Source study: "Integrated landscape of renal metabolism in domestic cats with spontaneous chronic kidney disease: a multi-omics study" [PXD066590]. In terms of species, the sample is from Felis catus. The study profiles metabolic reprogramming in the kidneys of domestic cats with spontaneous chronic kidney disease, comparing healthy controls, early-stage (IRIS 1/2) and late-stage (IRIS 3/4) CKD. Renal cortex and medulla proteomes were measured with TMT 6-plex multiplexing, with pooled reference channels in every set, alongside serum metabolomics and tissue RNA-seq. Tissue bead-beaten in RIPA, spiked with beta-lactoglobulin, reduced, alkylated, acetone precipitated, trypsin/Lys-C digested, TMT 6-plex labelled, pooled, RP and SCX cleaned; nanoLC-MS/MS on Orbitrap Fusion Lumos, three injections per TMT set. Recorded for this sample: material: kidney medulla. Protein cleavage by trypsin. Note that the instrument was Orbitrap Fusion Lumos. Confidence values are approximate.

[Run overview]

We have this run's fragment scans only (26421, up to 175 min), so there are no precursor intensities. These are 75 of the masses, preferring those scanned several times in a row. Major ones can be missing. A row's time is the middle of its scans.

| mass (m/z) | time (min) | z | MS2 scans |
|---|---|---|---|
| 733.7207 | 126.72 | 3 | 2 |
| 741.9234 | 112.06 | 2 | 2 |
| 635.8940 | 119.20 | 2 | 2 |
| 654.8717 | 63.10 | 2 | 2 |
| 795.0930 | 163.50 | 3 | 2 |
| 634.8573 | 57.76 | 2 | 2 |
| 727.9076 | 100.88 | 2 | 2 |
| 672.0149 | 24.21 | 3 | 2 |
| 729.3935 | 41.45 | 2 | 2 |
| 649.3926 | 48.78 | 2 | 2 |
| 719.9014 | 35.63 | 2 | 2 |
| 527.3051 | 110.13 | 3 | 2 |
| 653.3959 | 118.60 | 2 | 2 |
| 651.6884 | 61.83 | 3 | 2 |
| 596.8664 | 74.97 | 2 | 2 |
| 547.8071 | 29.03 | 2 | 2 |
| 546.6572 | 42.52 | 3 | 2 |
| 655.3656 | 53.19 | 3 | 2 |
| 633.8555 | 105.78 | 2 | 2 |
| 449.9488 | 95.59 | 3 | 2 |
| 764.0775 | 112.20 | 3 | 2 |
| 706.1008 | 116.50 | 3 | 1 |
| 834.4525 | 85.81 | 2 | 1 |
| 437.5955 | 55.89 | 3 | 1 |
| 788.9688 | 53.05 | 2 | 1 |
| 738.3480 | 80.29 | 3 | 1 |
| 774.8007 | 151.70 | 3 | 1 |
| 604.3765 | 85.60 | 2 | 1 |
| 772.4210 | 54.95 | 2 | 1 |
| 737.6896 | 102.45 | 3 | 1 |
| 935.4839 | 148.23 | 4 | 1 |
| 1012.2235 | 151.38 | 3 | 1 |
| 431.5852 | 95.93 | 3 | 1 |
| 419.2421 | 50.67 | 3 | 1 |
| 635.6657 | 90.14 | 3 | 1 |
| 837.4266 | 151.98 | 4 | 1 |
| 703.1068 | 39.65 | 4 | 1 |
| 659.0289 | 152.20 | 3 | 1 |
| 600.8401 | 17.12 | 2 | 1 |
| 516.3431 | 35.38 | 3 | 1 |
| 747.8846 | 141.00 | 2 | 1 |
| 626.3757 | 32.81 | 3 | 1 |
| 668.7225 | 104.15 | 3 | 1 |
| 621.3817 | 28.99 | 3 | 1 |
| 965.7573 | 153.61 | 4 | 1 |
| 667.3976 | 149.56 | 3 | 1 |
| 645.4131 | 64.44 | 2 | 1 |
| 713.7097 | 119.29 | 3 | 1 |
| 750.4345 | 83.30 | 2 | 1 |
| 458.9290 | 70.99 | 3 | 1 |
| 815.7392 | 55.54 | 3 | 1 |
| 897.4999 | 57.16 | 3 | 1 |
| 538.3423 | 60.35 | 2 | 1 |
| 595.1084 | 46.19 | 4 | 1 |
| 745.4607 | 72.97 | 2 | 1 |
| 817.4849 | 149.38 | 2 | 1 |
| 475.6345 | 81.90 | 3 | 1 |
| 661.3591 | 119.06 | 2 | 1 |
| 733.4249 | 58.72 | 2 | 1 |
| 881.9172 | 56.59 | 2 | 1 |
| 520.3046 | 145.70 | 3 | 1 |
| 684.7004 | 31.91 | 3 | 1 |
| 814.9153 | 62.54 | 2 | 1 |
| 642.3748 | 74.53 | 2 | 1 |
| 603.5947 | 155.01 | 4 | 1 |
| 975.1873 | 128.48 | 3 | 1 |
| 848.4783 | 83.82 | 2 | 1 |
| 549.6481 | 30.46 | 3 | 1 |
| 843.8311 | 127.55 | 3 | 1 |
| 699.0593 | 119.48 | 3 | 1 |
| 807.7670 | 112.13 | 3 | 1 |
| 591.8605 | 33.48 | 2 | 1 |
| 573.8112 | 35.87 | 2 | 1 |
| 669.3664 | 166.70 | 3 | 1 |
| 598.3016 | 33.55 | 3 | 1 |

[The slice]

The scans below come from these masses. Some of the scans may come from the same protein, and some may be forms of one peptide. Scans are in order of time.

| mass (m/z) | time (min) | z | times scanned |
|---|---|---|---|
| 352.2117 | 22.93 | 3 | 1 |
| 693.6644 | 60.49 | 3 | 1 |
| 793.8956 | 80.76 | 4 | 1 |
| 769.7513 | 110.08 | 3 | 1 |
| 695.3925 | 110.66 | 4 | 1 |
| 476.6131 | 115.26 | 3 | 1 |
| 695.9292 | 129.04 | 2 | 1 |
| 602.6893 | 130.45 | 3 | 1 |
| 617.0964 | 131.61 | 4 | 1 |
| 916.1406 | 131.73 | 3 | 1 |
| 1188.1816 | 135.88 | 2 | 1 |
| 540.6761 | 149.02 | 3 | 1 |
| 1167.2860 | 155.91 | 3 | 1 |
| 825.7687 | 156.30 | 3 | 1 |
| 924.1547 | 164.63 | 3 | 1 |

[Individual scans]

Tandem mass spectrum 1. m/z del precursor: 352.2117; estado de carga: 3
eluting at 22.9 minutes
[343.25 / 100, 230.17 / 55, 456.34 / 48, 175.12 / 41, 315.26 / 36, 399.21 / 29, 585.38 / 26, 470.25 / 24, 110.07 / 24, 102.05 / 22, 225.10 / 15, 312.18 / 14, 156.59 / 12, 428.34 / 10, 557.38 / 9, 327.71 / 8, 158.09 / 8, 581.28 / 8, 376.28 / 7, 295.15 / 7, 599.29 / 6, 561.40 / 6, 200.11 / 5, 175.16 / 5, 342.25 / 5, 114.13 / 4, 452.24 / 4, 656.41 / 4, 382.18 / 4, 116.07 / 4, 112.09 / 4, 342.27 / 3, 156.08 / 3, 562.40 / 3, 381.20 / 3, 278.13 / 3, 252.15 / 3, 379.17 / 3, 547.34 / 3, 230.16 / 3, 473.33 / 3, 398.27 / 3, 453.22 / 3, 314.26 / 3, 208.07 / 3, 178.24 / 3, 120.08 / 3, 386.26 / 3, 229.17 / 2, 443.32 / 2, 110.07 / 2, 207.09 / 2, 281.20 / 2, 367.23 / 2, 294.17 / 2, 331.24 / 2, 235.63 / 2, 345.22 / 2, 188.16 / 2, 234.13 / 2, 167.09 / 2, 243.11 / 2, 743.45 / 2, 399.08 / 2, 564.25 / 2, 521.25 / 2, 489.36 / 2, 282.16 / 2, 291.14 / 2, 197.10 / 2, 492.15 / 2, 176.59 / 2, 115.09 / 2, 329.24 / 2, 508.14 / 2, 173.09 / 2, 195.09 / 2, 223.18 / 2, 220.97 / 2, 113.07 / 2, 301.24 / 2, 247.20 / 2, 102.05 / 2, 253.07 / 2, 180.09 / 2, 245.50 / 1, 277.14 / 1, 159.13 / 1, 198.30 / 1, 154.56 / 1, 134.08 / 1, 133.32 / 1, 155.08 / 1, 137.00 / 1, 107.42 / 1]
Possible identities:
#1 [TMT6plex]-LLEASHR | 99%
Source protein: Aspartate dehydrogenase domain-containing protein (A0ABI8AKY7)
Peak annotations:
ion	m/z
Imm-E	102.05
Imm-H	110.07
Imm-R-NH3	112.09
y(2)(2+)	156.59
y(1)-NH3	158.09
y(1)	175.12
internal SH-CO	197.10
y(3)(2+)	200.11
internal SH-H2O	207.09
internal SH	225.10
tag ion	230.17
y(4)(2+)	235.63
y(5)-H2O(2+)	291.14
y(2)-H2O	294.17
y(2)-NH3	295.15
y(2)	312.18
a(1)	315.26
b(1)	343.25
y(3)-H2O	381.20
y(3)-NH3	382.18
y(3)	399.21
a(2)	428.34
y(4)-H2O	452.24
y(4)-NH3	453.22
b(2)	456.34
y(4)	470.25
a(3)	557.38
y(5)-H2O	581.28
b(3)	585.38
y(5)	599.29
b(4)	656.41
b(5)	743.45

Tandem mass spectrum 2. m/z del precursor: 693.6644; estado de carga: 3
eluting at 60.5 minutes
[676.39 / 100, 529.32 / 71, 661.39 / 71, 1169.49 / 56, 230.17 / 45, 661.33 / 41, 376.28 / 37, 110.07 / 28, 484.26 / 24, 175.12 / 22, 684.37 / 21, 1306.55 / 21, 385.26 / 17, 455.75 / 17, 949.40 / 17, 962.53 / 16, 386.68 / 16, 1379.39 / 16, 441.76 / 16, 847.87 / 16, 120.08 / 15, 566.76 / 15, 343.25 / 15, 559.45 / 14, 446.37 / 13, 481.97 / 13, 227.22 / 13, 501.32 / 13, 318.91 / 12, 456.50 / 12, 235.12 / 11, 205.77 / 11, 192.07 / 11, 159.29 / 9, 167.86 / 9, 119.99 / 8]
Possible identities:
#1 [TMT6plex]-VAEFPHGYSSC[Carbamidomethyl]DDIPR | 99%
Source protein: Peroxidasin (PXDN, A0ABI7VQP0)
Peak annotations:
ion	m/z
Imm-H	110.07
Imm-F	120.08
y(1)	175.12
tag ion	230.17
internal PH	235.12
y(3)	385.26
b(6)(2+)	455.75
b(7)(2+)	484.26
a(3)	501.32
b(3)	529.32
b(4)	676.39
b(13)(2+)	847.87
y(8)	949.40
y(10)	1169.49
y(11)	1306.55

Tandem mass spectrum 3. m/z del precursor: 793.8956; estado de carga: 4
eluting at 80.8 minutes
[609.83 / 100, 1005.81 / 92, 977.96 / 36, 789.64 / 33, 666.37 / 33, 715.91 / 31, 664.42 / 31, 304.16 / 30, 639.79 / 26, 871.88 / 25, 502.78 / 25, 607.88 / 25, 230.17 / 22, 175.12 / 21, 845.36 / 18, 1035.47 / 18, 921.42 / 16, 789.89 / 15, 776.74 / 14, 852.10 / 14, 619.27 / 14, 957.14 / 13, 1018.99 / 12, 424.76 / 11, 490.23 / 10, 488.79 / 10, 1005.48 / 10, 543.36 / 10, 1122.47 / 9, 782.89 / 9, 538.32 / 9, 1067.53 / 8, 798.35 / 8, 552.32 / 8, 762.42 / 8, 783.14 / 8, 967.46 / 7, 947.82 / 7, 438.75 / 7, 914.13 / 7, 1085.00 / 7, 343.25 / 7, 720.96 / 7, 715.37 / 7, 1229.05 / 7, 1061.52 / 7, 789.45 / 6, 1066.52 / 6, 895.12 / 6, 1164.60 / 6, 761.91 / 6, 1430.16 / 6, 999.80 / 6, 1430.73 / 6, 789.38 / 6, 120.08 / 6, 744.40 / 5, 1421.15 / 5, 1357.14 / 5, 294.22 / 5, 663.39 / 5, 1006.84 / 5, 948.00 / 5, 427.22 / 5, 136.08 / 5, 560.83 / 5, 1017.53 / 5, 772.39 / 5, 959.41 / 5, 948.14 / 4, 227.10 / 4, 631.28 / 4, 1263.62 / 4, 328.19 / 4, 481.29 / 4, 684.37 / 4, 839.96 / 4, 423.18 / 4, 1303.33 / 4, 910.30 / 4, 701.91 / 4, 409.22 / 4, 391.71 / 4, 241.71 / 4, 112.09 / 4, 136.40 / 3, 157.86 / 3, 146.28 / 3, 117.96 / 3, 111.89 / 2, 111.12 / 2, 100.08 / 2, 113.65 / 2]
Possible identities:
#1 [TMT6plex]-K[TMT6plex]EC[Carbamidomethyl]QVDLVFTTDRYNPEEGEER | 99%
Source protein: Retinoic acid receptor responder 1 (RARRES1, A0ABI7WX26)
Peak annotations:
ion	m/z
Imm-R-NH3	112.09
Imm-F	120.08
Imm-Y	136.08
y(1)	175.12
internal PE	227.10
tag ion	230.17
b(1)(2+)	294.22
y(2)	304.16
internal VDL	328.19
y(7)(2+)	423.18
b(3)(2+)	438.75
y(4)	490.23
b(4)(2+)	502.78
b(5)(2+)	552.32
b(6)(2+)	609.83
y(5)	619.27
y(10)-NH3(2+)	631.28
y(10)(2+)	639.79
b(7)(2+)	666.37
b(13)(3+)	684.37
b(8)(2+)	715.91
b(15)(3+)	776.74
prec-NH3(4+)	789.64
prec-NH3(4+) 13C	789.89
y(13)(2+)	798.35
b(10)(2+)	839.96
y(7)	845.36
b(17)(3+)	852.10
y(14)(2+)	871.88
b(18)(3+)	895.12
b(19)(3+)	914.13
y(15)(2+)	921.42
b(12)(2+)	948.00
b(20)(3+)	957.14
y(8)	959.41
y(16)(2+)	977.96
y(17)(2+)	1035.47
y(18)(2+)	1085.00
y(9)	1122.47
b(15)(2+)	1164.60
y(20)(2+)	1229.05

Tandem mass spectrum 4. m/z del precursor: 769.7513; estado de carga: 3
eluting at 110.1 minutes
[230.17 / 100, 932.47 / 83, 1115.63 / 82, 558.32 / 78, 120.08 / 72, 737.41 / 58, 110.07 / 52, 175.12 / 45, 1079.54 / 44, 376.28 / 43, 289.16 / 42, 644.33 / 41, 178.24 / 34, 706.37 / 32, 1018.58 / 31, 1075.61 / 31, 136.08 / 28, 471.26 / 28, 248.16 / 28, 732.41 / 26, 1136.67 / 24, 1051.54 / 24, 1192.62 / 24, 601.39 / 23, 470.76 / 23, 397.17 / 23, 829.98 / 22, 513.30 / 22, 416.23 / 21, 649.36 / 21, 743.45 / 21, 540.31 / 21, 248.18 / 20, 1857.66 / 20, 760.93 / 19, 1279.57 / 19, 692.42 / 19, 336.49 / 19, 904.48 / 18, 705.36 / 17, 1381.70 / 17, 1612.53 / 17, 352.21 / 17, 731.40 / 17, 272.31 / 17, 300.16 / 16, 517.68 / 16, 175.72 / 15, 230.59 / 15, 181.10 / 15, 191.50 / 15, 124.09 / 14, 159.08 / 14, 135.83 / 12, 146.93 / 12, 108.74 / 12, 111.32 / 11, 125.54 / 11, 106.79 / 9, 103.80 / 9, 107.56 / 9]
Possible identities:
#1 [TMT6plex]-SFQGGPEFLPPASASTQK[TMT6plex] | 90%
Source protein: Poly [ADP-ribose] polymerase (ZC3HAV1, A0ABI7WUT6)
Peak annotations:
ion	m/z
Imm-F	120.08
tag ion	230.17
y(1)	376.28
y(9)(2+)	558.32
b(4)	649.36
y(4)	692.42
b(5)	706.37
a(7)	904.48
b(7)	932.47
y(8)	1018.58
a(8)	1051.54
b(8)	1079.54
y(9)	1115.63
b(9)	1192.62

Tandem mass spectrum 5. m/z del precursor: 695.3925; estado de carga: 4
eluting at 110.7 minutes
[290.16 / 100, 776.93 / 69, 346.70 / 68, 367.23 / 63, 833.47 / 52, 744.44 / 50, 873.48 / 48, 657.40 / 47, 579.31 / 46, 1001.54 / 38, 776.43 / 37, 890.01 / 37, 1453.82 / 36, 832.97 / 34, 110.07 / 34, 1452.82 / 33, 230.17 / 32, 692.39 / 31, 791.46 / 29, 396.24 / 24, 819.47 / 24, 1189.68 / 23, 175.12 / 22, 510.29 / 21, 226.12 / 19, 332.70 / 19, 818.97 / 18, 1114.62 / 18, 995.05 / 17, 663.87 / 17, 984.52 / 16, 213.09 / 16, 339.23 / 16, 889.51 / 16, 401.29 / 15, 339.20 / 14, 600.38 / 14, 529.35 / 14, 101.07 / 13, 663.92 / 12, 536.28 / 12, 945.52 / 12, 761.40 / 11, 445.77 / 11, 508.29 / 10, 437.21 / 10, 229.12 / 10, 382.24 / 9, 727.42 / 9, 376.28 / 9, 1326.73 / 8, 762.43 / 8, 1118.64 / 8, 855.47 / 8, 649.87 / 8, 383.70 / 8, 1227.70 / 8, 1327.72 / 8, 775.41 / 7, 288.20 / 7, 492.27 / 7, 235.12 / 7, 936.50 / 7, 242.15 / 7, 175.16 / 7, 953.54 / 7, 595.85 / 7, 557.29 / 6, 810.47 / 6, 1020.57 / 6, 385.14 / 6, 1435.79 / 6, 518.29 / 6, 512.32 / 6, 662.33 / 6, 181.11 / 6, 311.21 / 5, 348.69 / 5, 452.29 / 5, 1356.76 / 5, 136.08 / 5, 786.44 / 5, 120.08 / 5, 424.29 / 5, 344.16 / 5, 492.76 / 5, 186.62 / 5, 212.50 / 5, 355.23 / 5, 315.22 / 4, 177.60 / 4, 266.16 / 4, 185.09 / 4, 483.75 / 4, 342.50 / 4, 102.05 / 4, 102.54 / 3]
Possible identities:
#1 [TMT6plex]-HPDLVVEVAHPQIIQESGAQILR | 99%
Source protein: Aspartate dehydrogenase domain-containing protein (A0ABI8AKY7)
Peak annotations:
ion	m/z
Imm-Q	101.07
Imm-E	102.05
Imm-H	110.07
y(1)	175.12
internal PD-CO	185.09
internal PD	213.09
internal PQ	226.12
internal DL	229.12
tag ion	230.17
internal HP	235.12
internal QI	242.15
y(2)	288.20
b(3)(2+)	290.16
internal PQI	339.20
a(1)	339.23
internal SGAQ	344.16
b(4)(2+)	346.70
internal QII	355.23
b(1)	367.23
b(5)(2+)	396.24
y(3)	401.29
internal EVAH	437.21
b(6)(2+)	445.77
internal PQII	452.29
y(9)-H2O(2+)	492.27
y(9)-NH3(2+)	492.76
b(7)(2+)	510.29
y(4)-NH3	512.32
y(4)	529.35
b(3)	579.31
y(5)	600.38
y(6)	657.40
b(10)(2+)	663.87
b(4)	692.39
y(7)	744.44
b(12)(2+)	776.43
b(12)(2+) 13C	776.93
y(14)-H2O(2+)	786.44
b(5)	791.46
b(13)(2+)	832.97
b(13)(2+) 13C	833.47
y(8)-H2O	855.47
y(8)	873.48
b(14)(2+)	889.51
y(17)-NH3(2+)	936.50
b(15)(2+)	953.54
y(9)-NH3	984.52
y(9)	1001.54
y(10)	1114.62
b(8)	1118.64
b(9)	1189.68
y(11)	1227.70
b(10)	1326.73
y(13)-NH3	1435.79
y(13)	1452.82
y(13) 13C	1453.82

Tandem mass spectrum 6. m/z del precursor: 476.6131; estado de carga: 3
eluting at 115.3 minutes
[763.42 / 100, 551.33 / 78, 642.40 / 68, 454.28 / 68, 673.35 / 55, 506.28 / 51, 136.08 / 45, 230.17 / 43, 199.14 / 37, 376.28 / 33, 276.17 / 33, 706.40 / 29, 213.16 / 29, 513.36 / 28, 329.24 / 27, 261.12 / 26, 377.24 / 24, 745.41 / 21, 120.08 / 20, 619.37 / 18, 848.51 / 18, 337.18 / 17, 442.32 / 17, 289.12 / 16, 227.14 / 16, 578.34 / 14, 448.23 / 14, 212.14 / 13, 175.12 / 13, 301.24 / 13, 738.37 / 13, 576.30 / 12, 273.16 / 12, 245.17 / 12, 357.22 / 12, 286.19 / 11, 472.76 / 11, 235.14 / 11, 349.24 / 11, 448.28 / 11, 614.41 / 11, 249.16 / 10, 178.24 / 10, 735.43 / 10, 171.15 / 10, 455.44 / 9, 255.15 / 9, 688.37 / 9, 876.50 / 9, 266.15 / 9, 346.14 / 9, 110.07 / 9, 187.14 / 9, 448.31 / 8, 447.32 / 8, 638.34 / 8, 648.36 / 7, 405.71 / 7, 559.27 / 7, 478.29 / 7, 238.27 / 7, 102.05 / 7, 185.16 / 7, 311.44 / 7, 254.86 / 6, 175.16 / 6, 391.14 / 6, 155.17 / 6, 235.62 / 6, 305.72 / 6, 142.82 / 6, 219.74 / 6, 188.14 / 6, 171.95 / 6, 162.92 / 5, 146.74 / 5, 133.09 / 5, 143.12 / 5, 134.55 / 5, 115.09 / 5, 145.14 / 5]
Possible identities:
#1 [TMT6plex]-VLAELPQC[Carbamidomethyl]LR | 99%
Source protein: RAB34, member RAS oncogene family (ALKBH5, A0ABI7ZAW1)
Peak annotations:
ion	m/z
Imm-E	102.05
y(1)	175.12
tag ion	230.17
a(1)	301.24
b(1)	329.24
y(5)(2+)	337.18
b(2)	442.32
y(3)	448.23
b(3)	513.36
y(4)-NH3	559.27
y(4)	576.30
a(4)	614.41
b(4)	642.40
y(5)	673.35

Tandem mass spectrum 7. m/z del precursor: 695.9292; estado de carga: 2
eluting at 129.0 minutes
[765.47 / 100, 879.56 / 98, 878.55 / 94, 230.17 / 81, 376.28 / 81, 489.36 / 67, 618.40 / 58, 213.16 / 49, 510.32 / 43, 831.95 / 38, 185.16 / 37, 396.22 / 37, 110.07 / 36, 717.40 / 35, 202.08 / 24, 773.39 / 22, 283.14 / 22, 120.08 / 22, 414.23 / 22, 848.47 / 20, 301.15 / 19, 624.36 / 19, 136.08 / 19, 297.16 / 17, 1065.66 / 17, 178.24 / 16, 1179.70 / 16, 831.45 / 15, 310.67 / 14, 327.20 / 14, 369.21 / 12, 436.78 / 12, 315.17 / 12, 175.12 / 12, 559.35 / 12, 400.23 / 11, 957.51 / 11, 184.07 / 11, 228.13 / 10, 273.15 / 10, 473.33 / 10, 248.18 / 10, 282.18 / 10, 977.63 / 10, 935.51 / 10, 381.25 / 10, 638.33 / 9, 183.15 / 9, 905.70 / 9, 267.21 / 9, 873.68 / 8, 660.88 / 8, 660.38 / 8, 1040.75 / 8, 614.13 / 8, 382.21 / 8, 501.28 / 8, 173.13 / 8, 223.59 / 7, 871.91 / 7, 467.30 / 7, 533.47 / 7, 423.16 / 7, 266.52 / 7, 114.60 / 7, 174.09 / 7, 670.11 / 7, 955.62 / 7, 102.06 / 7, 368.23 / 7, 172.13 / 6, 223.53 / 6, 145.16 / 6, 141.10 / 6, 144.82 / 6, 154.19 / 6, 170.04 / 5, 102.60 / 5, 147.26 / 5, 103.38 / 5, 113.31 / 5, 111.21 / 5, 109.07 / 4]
Possible identities:
#1 VLNSVLFELK[TMT6plex] | 99%
Source protein: Angiotensinogen (AGT, A0ABI7XUA2)
Peak annotations:
ion	m/z
Imm-E	102.06
Imm-F	120.08
a(2)	185.16
b(2)	213.16
tag ion	230.17
internal NSV-H2O	283.14
internal LNS-H2O	297.16
internal NSV	301.15
internal LNS	315.17
b(3)	327.20
y(1)	376.28
b(4)-H2O	396.22
b(4)	414.23
y(2)	489.36
y(3)	618.40
y(4)	765.47
y(5)	878.55
y(5) 13C	879.56
y(6)	977.63

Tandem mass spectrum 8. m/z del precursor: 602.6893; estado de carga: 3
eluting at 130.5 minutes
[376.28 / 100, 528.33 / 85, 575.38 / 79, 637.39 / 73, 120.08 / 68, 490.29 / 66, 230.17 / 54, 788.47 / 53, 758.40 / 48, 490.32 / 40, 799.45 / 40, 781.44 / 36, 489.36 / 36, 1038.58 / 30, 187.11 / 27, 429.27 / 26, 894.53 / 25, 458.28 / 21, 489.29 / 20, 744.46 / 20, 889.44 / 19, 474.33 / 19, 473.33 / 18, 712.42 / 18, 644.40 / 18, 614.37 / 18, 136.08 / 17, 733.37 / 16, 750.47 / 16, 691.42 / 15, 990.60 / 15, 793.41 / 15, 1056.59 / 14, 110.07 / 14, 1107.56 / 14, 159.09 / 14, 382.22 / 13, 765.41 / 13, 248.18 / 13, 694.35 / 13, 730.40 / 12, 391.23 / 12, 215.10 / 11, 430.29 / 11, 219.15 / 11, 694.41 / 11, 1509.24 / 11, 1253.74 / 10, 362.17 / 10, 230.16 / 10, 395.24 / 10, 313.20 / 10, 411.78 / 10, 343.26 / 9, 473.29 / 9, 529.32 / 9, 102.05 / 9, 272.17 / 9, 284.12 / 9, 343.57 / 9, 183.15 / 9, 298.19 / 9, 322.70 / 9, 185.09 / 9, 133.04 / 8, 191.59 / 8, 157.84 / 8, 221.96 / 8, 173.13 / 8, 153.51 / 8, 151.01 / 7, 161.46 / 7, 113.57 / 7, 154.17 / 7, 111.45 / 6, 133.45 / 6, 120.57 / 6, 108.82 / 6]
Possible identities:
#1 [TMT6plex]-AQVPSSLGSLFNK[TMT6plex] | 99%
Source protein: Armadillo repeat-containing domain-containing protein (ARMCX3, A0ABI7YDS0)
Peak annotations:
ion	m/z
Imm-F	120.08
tag ion	230.17
y(1)	376.28
b(2)	429.27
y(2)-NH3	473.29
y(2)	490.32
b(3)	528.33
y(3)	637.39
b(5)-H2O	694.41
b(5)	712.42
y(4)	750.47
b(6)-H2O	781.44
b(6)	799.45
y(6)	894.53
b(9)-H2O	1038.58
b(9)	1056.59

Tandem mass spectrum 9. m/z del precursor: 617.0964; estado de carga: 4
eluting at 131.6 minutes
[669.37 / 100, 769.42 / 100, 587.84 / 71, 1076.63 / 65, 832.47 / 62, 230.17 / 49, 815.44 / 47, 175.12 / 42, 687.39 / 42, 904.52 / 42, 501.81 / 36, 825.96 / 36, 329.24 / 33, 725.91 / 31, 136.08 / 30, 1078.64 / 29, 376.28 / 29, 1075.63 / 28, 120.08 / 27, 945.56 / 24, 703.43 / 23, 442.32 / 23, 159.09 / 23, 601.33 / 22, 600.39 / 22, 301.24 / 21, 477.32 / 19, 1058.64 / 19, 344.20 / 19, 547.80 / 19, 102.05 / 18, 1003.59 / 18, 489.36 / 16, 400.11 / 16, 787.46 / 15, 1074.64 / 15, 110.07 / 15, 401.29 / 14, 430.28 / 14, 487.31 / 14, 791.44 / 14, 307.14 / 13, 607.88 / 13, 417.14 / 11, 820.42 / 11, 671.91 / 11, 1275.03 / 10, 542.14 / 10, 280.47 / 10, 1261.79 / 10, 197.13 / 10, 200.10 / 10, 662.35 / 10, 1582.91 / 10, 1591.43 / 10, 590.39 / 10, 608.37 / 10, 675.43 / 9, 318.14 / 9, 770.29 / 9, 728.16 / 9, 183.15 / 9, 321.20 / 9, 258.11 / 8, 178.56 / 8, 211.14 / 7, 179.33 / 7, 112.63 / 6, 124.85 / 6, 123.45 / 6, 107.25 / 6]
Possible identities:
#1 [TMT6plex]-SLGEAQLSLYGDVEELK[TMT6plex]R | 99%
Source protein: Cytoskeleton associated protein 4 (CKAP4, A0ABI7ZVG0)
Peak annotations:
ion	m/z
Imm-E	102.05
Imm-Y	136.08
y(1)	175.12
tag ion	230.17
internal GEA	258.11
b(2)	430.28
b(3)	487.31
y(6)(2+)	501.81
y(8)(2+)	587.84
internal ELK[TMT6plex]	600.39
y(9)(2+)	669.37
b(5)	687.39
y(10)(2+)	725.91
y(11)(2+)	769.42
a(6)	787.46
b(6)	815.44
y(12)(2+)	825.96

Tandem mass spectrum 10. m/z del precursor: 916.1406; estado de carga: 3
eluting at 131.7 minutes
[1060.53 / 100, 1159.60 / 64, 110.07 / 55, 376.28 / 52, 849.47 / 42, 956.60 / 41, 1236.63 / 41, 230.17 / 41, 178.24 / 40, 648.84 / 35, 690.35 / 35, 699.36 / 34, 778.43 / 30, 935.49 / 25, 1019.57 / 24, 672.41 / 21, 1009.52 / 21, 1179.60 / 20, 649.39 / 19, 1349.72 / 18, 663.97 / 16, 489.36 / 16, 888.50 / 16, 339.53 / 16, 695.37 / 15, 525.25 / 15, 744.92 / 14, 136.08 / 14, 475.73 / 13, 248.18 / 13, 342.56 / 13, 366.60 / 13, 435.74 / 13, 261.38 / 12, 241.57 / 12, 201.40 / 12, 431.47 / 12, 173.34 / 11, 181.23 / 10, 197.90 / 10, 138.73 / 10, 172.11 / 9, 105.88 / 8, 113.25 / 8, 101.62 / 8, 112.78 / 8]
Possible identities:
#1 [TMT6plex]-DLTLSEGDVHTLGC[Carbamidomethyl]GIAEC[Carbamidomethyl]LK[TMT6plex] | 99%
Source protein: Integrin subunit alpha V (ITGAV, A0ABI7YCS4)
Peak annotations:
ion	m/z
Imm-H	110.07
tag ion	230.17
y(1)	376.28
y(2)	489.36
b(10)(2+)	648.84
y(3)	649.39
b(4)	672.41
b(11)-H2O(2+)	690.35
b(11)(2+)	699.36
y(4)	778.43
y(5)	849.47
y(7)	1019.57
b(8)	1060.53
b(9)	1159.60
y(8)	1179.60
y(9)	1236.63
y(10)	1349.72

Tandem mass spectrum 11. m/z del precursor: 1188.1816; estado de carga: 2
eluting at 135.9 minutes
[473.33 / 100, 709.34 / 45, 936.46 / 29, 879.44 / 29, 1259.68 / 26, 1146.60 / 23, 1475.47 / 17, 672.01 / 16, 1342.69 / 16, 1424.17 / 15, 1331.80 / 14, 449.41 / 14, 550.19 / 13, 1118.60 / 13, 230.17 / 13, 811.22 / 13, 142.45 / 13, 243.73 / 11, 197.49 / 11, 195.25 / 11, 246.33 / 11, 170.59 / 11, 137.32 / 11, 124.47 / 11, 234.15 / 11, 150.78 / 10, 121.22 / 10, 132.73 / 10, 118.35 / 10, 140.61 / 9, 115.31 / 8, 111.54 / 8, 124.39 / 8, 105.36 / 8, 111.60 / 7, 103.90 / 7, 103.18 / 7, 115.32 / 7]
Possible identities:
#1 [TMT6plex]-GSYGDLGGPIITTQVTIPK[TMT6plex] | 90%
Source protein: Heterogeneous nuclear ribonucleoprotein K (HNRNPK, A0ABI7WK84)
Peak annotations:
ion	m/z
tag ion	230.17
y(2)	473.33
b(5)	709.34
b(7)	879.44
b(8)	936.46
a(10)	1118.60
b(10)	1146.60
b(11)	1259.68

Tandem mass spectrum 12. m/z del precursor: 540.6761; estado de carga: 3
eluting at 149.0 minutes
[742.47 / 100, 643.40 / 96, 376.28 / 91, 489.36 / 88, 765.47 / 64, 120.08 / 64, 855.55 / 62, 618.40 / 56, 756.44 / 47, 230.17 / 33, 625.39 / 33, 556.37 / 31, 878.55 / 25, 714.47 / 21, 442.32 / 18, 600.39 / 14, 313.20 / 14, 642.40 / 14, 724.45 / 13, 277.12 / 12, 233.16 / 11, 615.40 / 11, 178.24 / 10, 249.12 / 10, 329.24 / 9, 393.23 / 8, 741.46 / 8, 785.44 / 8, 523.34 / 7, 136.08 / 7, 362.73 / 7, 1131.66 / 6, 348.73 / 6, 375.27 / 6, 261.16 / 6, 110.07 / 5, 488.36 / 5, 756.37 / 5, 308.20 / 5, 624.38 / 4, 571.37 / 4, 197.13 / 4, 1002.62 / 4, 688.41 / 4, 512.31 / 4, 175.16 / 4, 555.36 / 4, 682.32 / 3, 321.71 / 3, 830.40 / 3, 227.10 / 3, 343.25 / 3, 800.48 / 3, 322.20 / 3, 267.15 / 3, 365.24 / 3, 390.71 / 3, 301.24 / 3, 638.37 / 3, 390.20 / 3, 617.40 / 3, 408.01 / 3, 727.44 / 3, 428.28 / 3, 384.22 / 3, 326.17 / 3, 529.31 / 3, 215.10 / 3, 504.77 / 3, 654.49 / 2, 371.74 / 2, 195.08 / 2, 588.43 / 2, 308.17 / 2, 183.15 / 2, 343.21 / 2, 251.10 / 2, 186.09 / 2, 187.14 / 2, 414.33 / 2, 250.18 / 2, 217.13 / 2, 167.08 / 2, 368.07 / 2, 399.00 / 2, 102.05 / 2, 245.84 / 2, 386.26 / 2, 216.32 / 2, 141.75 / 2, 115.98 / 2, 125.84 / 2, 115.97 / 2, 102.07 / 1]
Against scan 7, the neutral mass is about 229.16 Da heavier. The peaks in common include scan 7's y(1), y(2), y(3), y(4) and y(5). Moved by the same mass: scan 7's b(2) to 442.32, b(3) to 556.37, b(4) to 643.40.
Possible identities:
#1 [TMT6plex]-VLNSVLFELK[TMT6plex] | 99%
Source protein: Angiotensinogen (AGT, A0ABI7XUA2)
Peak annotations:
ion	m/z
Imm-E	102.05
Imm-F	120.08
tag ion	230.17
internal LF-CO	233.16
internal FE-CO	249.12
internal LF	261.16
internal FE	277.12
a(1)	301.24
b(1)	329.24
y(1)	376.28
internal LFE	390.20
a(2)	414.33
b(2)	442.32
y(2)	489.36
b(3)	556.37
y(3)-H2O	600.39
a(4)	615.40
y(3)	618.40
b(4)-H2O	625.39
b(4)	643.40
a(5)	714.47
b(5)-H2O	724.45
b(5)	742.47
y(4)	765.47
b(6)	855.55
y(5)	878.55
b(7)	1002.62
b(8)	1131.66

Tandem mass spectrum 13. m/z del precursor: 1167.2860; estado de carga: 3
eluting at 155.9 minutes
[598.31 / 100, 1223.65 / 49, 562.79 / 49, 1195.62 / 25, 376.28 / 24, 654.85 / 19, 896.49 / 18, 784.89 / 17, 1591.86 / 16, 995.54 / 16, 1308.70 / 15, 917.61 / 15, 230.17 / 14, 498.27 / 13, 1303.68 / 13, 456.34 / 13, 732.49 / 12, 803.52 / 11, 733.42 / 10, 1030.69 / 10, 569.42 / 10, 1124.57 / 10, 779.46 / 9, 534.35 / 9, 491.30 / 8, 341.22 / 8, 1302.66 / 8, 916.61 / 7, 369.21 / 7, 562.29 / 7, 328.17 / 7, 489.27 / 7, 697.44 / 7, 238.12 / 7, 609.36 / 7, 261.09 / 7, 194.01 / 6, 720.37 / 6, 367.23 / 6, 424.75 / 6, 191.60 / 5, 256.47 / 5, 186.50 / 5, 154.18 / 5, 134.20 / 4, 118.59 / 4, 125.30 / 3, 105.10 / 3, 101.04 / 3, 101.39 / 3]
Possible identities:
#1 [TMT6plex]-HLEGLSEEAIMELNLPTGIPMVYELDK[TMT6plex] | 99%
Source protein: Phosphoglycerate mutase (PGAM1, A0ABI7Y6N8)
Peak annotations:
ion	m/z
tag ion	230.17
internal ME	261.09
internal PMV	328.17
internal LNL	341.22
b(1)	367.23
internal LPTG	369.21
y(1)	376.28
b(6)-H2O(2+)	424.75
b(7)-H2O(2+)	489.27
y(2)	491.30
b(7)(2+)	498.27
b(8)(2+)	562.79
b(9)(2+)	598.31
b(3)	609.36
b(10)(2+)	654.85
b(11)(2+)	720.37
y(4)	733.42
b(5)	779.46
b(12)(2+)	784.89
y(5)	896.49
b(7)	995.54
b(8)	1124.57
b(9)	1195.62
y(8)	1223.65
b(10)	1308.70
y(12)	1591.86
Likely co-fragmented peptide: [TMT6plex]-LLIYAILPDGEVVGDSAK[TMT6plex]/2 at m/z 1166.18, with b(2) 456.34, y(3) 534.35, b(3) 569.42, b(4) 732.49, b(5) 803.52, b(6) 916.61

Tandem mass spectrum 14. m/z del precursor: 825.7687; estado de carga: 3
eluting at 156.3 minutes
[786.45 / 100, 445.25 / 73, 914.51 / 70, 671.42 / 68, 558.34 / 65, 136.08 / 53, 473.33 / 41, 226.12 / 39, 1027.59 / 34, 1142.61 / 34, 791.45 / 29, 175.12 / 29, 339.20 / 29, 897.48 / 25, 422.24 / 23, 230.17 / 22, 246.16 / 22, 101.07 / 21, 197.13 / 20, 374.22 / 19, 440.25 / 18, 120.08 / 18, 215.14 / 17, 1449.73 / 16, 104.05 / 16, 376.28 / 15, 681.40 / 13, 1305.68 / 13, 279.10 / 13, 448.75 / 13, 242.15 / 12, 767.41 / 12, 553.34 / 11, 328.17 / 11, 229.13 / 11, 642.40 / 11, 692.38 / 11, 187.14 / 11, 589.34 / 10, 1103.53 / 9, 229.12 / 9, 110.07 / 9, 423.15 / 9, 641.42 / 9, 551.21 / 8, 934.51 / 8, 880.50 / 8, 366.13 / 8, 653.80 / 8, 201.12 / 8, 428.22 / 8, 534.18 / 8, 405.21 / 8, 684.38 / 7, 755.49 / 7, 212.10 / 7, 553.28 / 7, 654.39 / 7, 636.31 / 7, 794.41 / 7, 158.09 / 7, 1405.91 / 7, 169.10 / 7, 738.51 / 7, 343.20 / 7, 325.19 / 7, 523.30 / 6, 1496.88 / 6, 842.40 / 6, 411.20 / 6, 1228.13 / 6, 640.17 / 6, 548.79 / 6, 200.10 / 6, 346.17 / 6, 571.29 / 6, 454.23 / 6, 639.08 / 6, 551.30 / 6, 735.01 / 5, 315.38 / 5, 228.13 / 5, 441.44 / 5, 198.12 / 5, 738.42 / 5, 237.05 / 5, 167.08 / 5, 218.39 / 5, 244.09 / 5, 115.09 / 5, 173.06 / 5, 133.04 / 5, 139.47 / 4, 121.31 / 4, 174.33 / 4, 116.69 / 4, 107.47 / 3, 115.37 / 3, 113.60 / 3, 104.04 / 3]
Possible identities:
#1 LTMPQLTLQGSYDLQDLLAQAR | 99%
Source protein: Angiotensinogen (AGT, A0ABI7XUA2)
Peak annotations:
ion	m/z
Imm-Q	101.07
Imm-M	104.05
Imm-Y	136.08
y(1)-NH3	158.09
y(1)	175.12
a(2)	187.14
b(2)-H2O	197.13
internal PQ-CO	198.12
internal AQ	200.10
internal DL-CO	201.12
b(2)	215.14
internal PQ	226.12
internal DL	229.12
y(2)-NH3	229.13
internal QL	242.15
internal QD	244.09
y(2)	246.16
internal YD	279.10
internal QLT-H2O	325.19
b(3)-H2O	328.17
internal PQL	339.20
internal QLT	343.20
internal SYD	366.13
y(3)	374.22
internal GSYD	423.15
y(4)-NH3	428.22
internal PQLT	440.25
y(4)	445.25
y(8)-H2O(2+)	448.75
b(5)-H2O	553.28
internal PQLTL	553.34
y(5)	558.34
b(5)	571.29
y(6)-NH3	654.39
y(6)	671.42
internal PQLTLQ	681.40
b(6)	684.38
b(7)-H2O	767.41
y(7)	786.45
b(8)-H2O	880.50
y(8)-NH3	897.48
y(8)	914.51
y(9)	1027.59
y(10)	1142.61
y(11)	1305.68
y(13)	1449.73

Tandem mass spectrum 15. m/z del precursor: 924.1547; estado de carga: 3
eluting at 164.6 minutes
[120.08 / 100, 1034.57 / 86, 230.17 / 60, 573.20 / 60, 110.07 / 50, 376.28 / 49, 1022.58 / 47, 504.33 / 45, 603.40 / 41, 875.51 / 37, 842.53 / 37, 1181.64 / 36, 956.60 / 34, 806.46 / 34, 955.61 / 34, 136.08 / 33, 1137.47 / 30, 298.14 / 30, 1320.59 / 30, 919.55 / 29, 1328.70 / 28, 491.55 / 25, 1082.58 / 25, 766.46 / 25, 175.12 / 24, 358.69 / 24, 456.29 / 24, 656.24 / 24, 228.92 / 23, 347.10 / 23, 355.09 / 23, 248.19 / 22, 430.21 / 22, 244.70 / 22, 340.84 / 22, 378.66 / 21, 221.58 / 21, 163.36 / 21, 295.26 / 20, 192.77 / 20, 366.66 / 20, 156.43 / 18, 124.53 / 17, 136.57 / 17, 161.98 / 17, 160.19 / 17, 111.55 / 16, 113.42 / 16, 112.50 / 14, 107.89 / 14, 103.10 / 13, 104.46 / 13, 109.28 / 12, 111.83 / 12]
Possible identities:
#1 [TMT6plex]-VVFSGSLDFFSDAFFNSAVQK[TMT6plex] | 99%
Source protein: Dolichyl-diphosphooligosaccharide--protein glycosyltransferase 48 kDa subunit (DDOST, A0ABI7ZZP4)
Peak annotations:
ion	m/z
Imm-F	120.08
tag ion	230.17
y(1)	376.28
y(2)	504.33
y(3)	603.40
b(6)	806.46
y(6)	875.51
b(7)	919.55
y(7)	1022.58
b(8)	1034.57
b(9)	1181.64
b(10)	1328.70

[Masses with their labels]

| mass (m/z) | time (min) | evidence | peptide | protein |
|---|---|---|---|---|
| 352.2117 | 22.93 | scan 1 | [TMT6plex]-LLEASHR | Aspartate dehydrogenase domain-containing protein (A0ABI8AKY7) |
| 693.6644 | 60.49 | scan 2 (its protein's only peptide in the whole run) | [TMT6plex]-VAEFPHGYSSC[Carbamidomethyl]DDIPR | PXDN (rests on one peptide) |
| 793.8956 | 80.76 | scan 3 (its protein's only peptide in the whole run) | [TMT6plex]-K[TMT6plex]EC[Carbamidomethyl]QVDLVFTTDRYNPEEGEER | RARRES1 (rests on one peptide) |
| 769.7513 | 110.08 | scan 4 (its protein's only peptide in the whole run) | [TMT6plex]-SFQGGPEFLPPASASTQK[TMT6plex] | ZC3HAV1 (rests on one peptide) |
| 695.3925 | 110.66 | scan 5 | [TMT6plex]-HPDLVVEVAHPQIIQESGAQILR | Aspartate dehydrogenase domain-containing protein (A0ABI8AKY7) |
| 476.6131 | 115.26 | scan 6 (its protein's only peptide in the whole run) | [TMT6plex]-VLAELPQC[Carbamidomethyl]LR | ALKBH5 (rests on one peptide) |
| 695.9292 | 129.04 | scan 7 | VLNSVLFELK[TMT6plex] | AGT |
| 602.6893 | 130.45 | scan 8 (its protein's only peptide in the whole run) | [TMT6plex]-AQVPSSLGSLFNK[TMT6plex] | ARMCX3 (rests on one peptide) |
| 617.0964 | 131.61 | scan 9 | [TMT6plex]-SLGEAQLSLYGDVEELK[TMT6plex]R | CKAP4 |
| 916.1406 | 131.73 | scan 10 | [TMT6plex]-DLTLSEGDVHTLGC[Carbamidomethyl]GIAEC[Carbamidomethyl]LK[TMT6plex] | ITGAV |
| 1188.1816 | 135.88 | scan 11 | [TMT6plex]-GSYGDLGGPIITTQVTIPK[TMT6plex] | HNRNPK |
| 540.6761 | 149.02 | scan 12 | [TMT6plex]-VLNSVLFELK[TMT6plex] | AGT |
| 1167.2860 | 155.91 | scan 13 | [TMT6plex]-HLEGLSEEAIMELNLPTGIPMVYELDK[TMT6plex] | PGAM1 |
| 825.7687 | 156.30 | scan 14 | LTMPQLTLQGSYDLQDLLAQAR | AGT |
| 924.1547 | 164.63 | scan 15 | [TMT6plex]-VVFSGSLDFFSDAFFNSAVQK[TMT6plex] | DDOST |

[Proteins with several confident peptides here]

- Scans 1 and 5: 2 peptides of Aspartate dehydrogenase domain-containing protein (A0ABI8AKY7). These scans cover residues 78-100 and 121-127 of its 294 residues.
- Scans 7, 12 and 14: 2 peptides of Angiotensinogen (AGT, A0ABI7XUA2). These scans cover residues 371-392 and 416-425 of its 478 residues.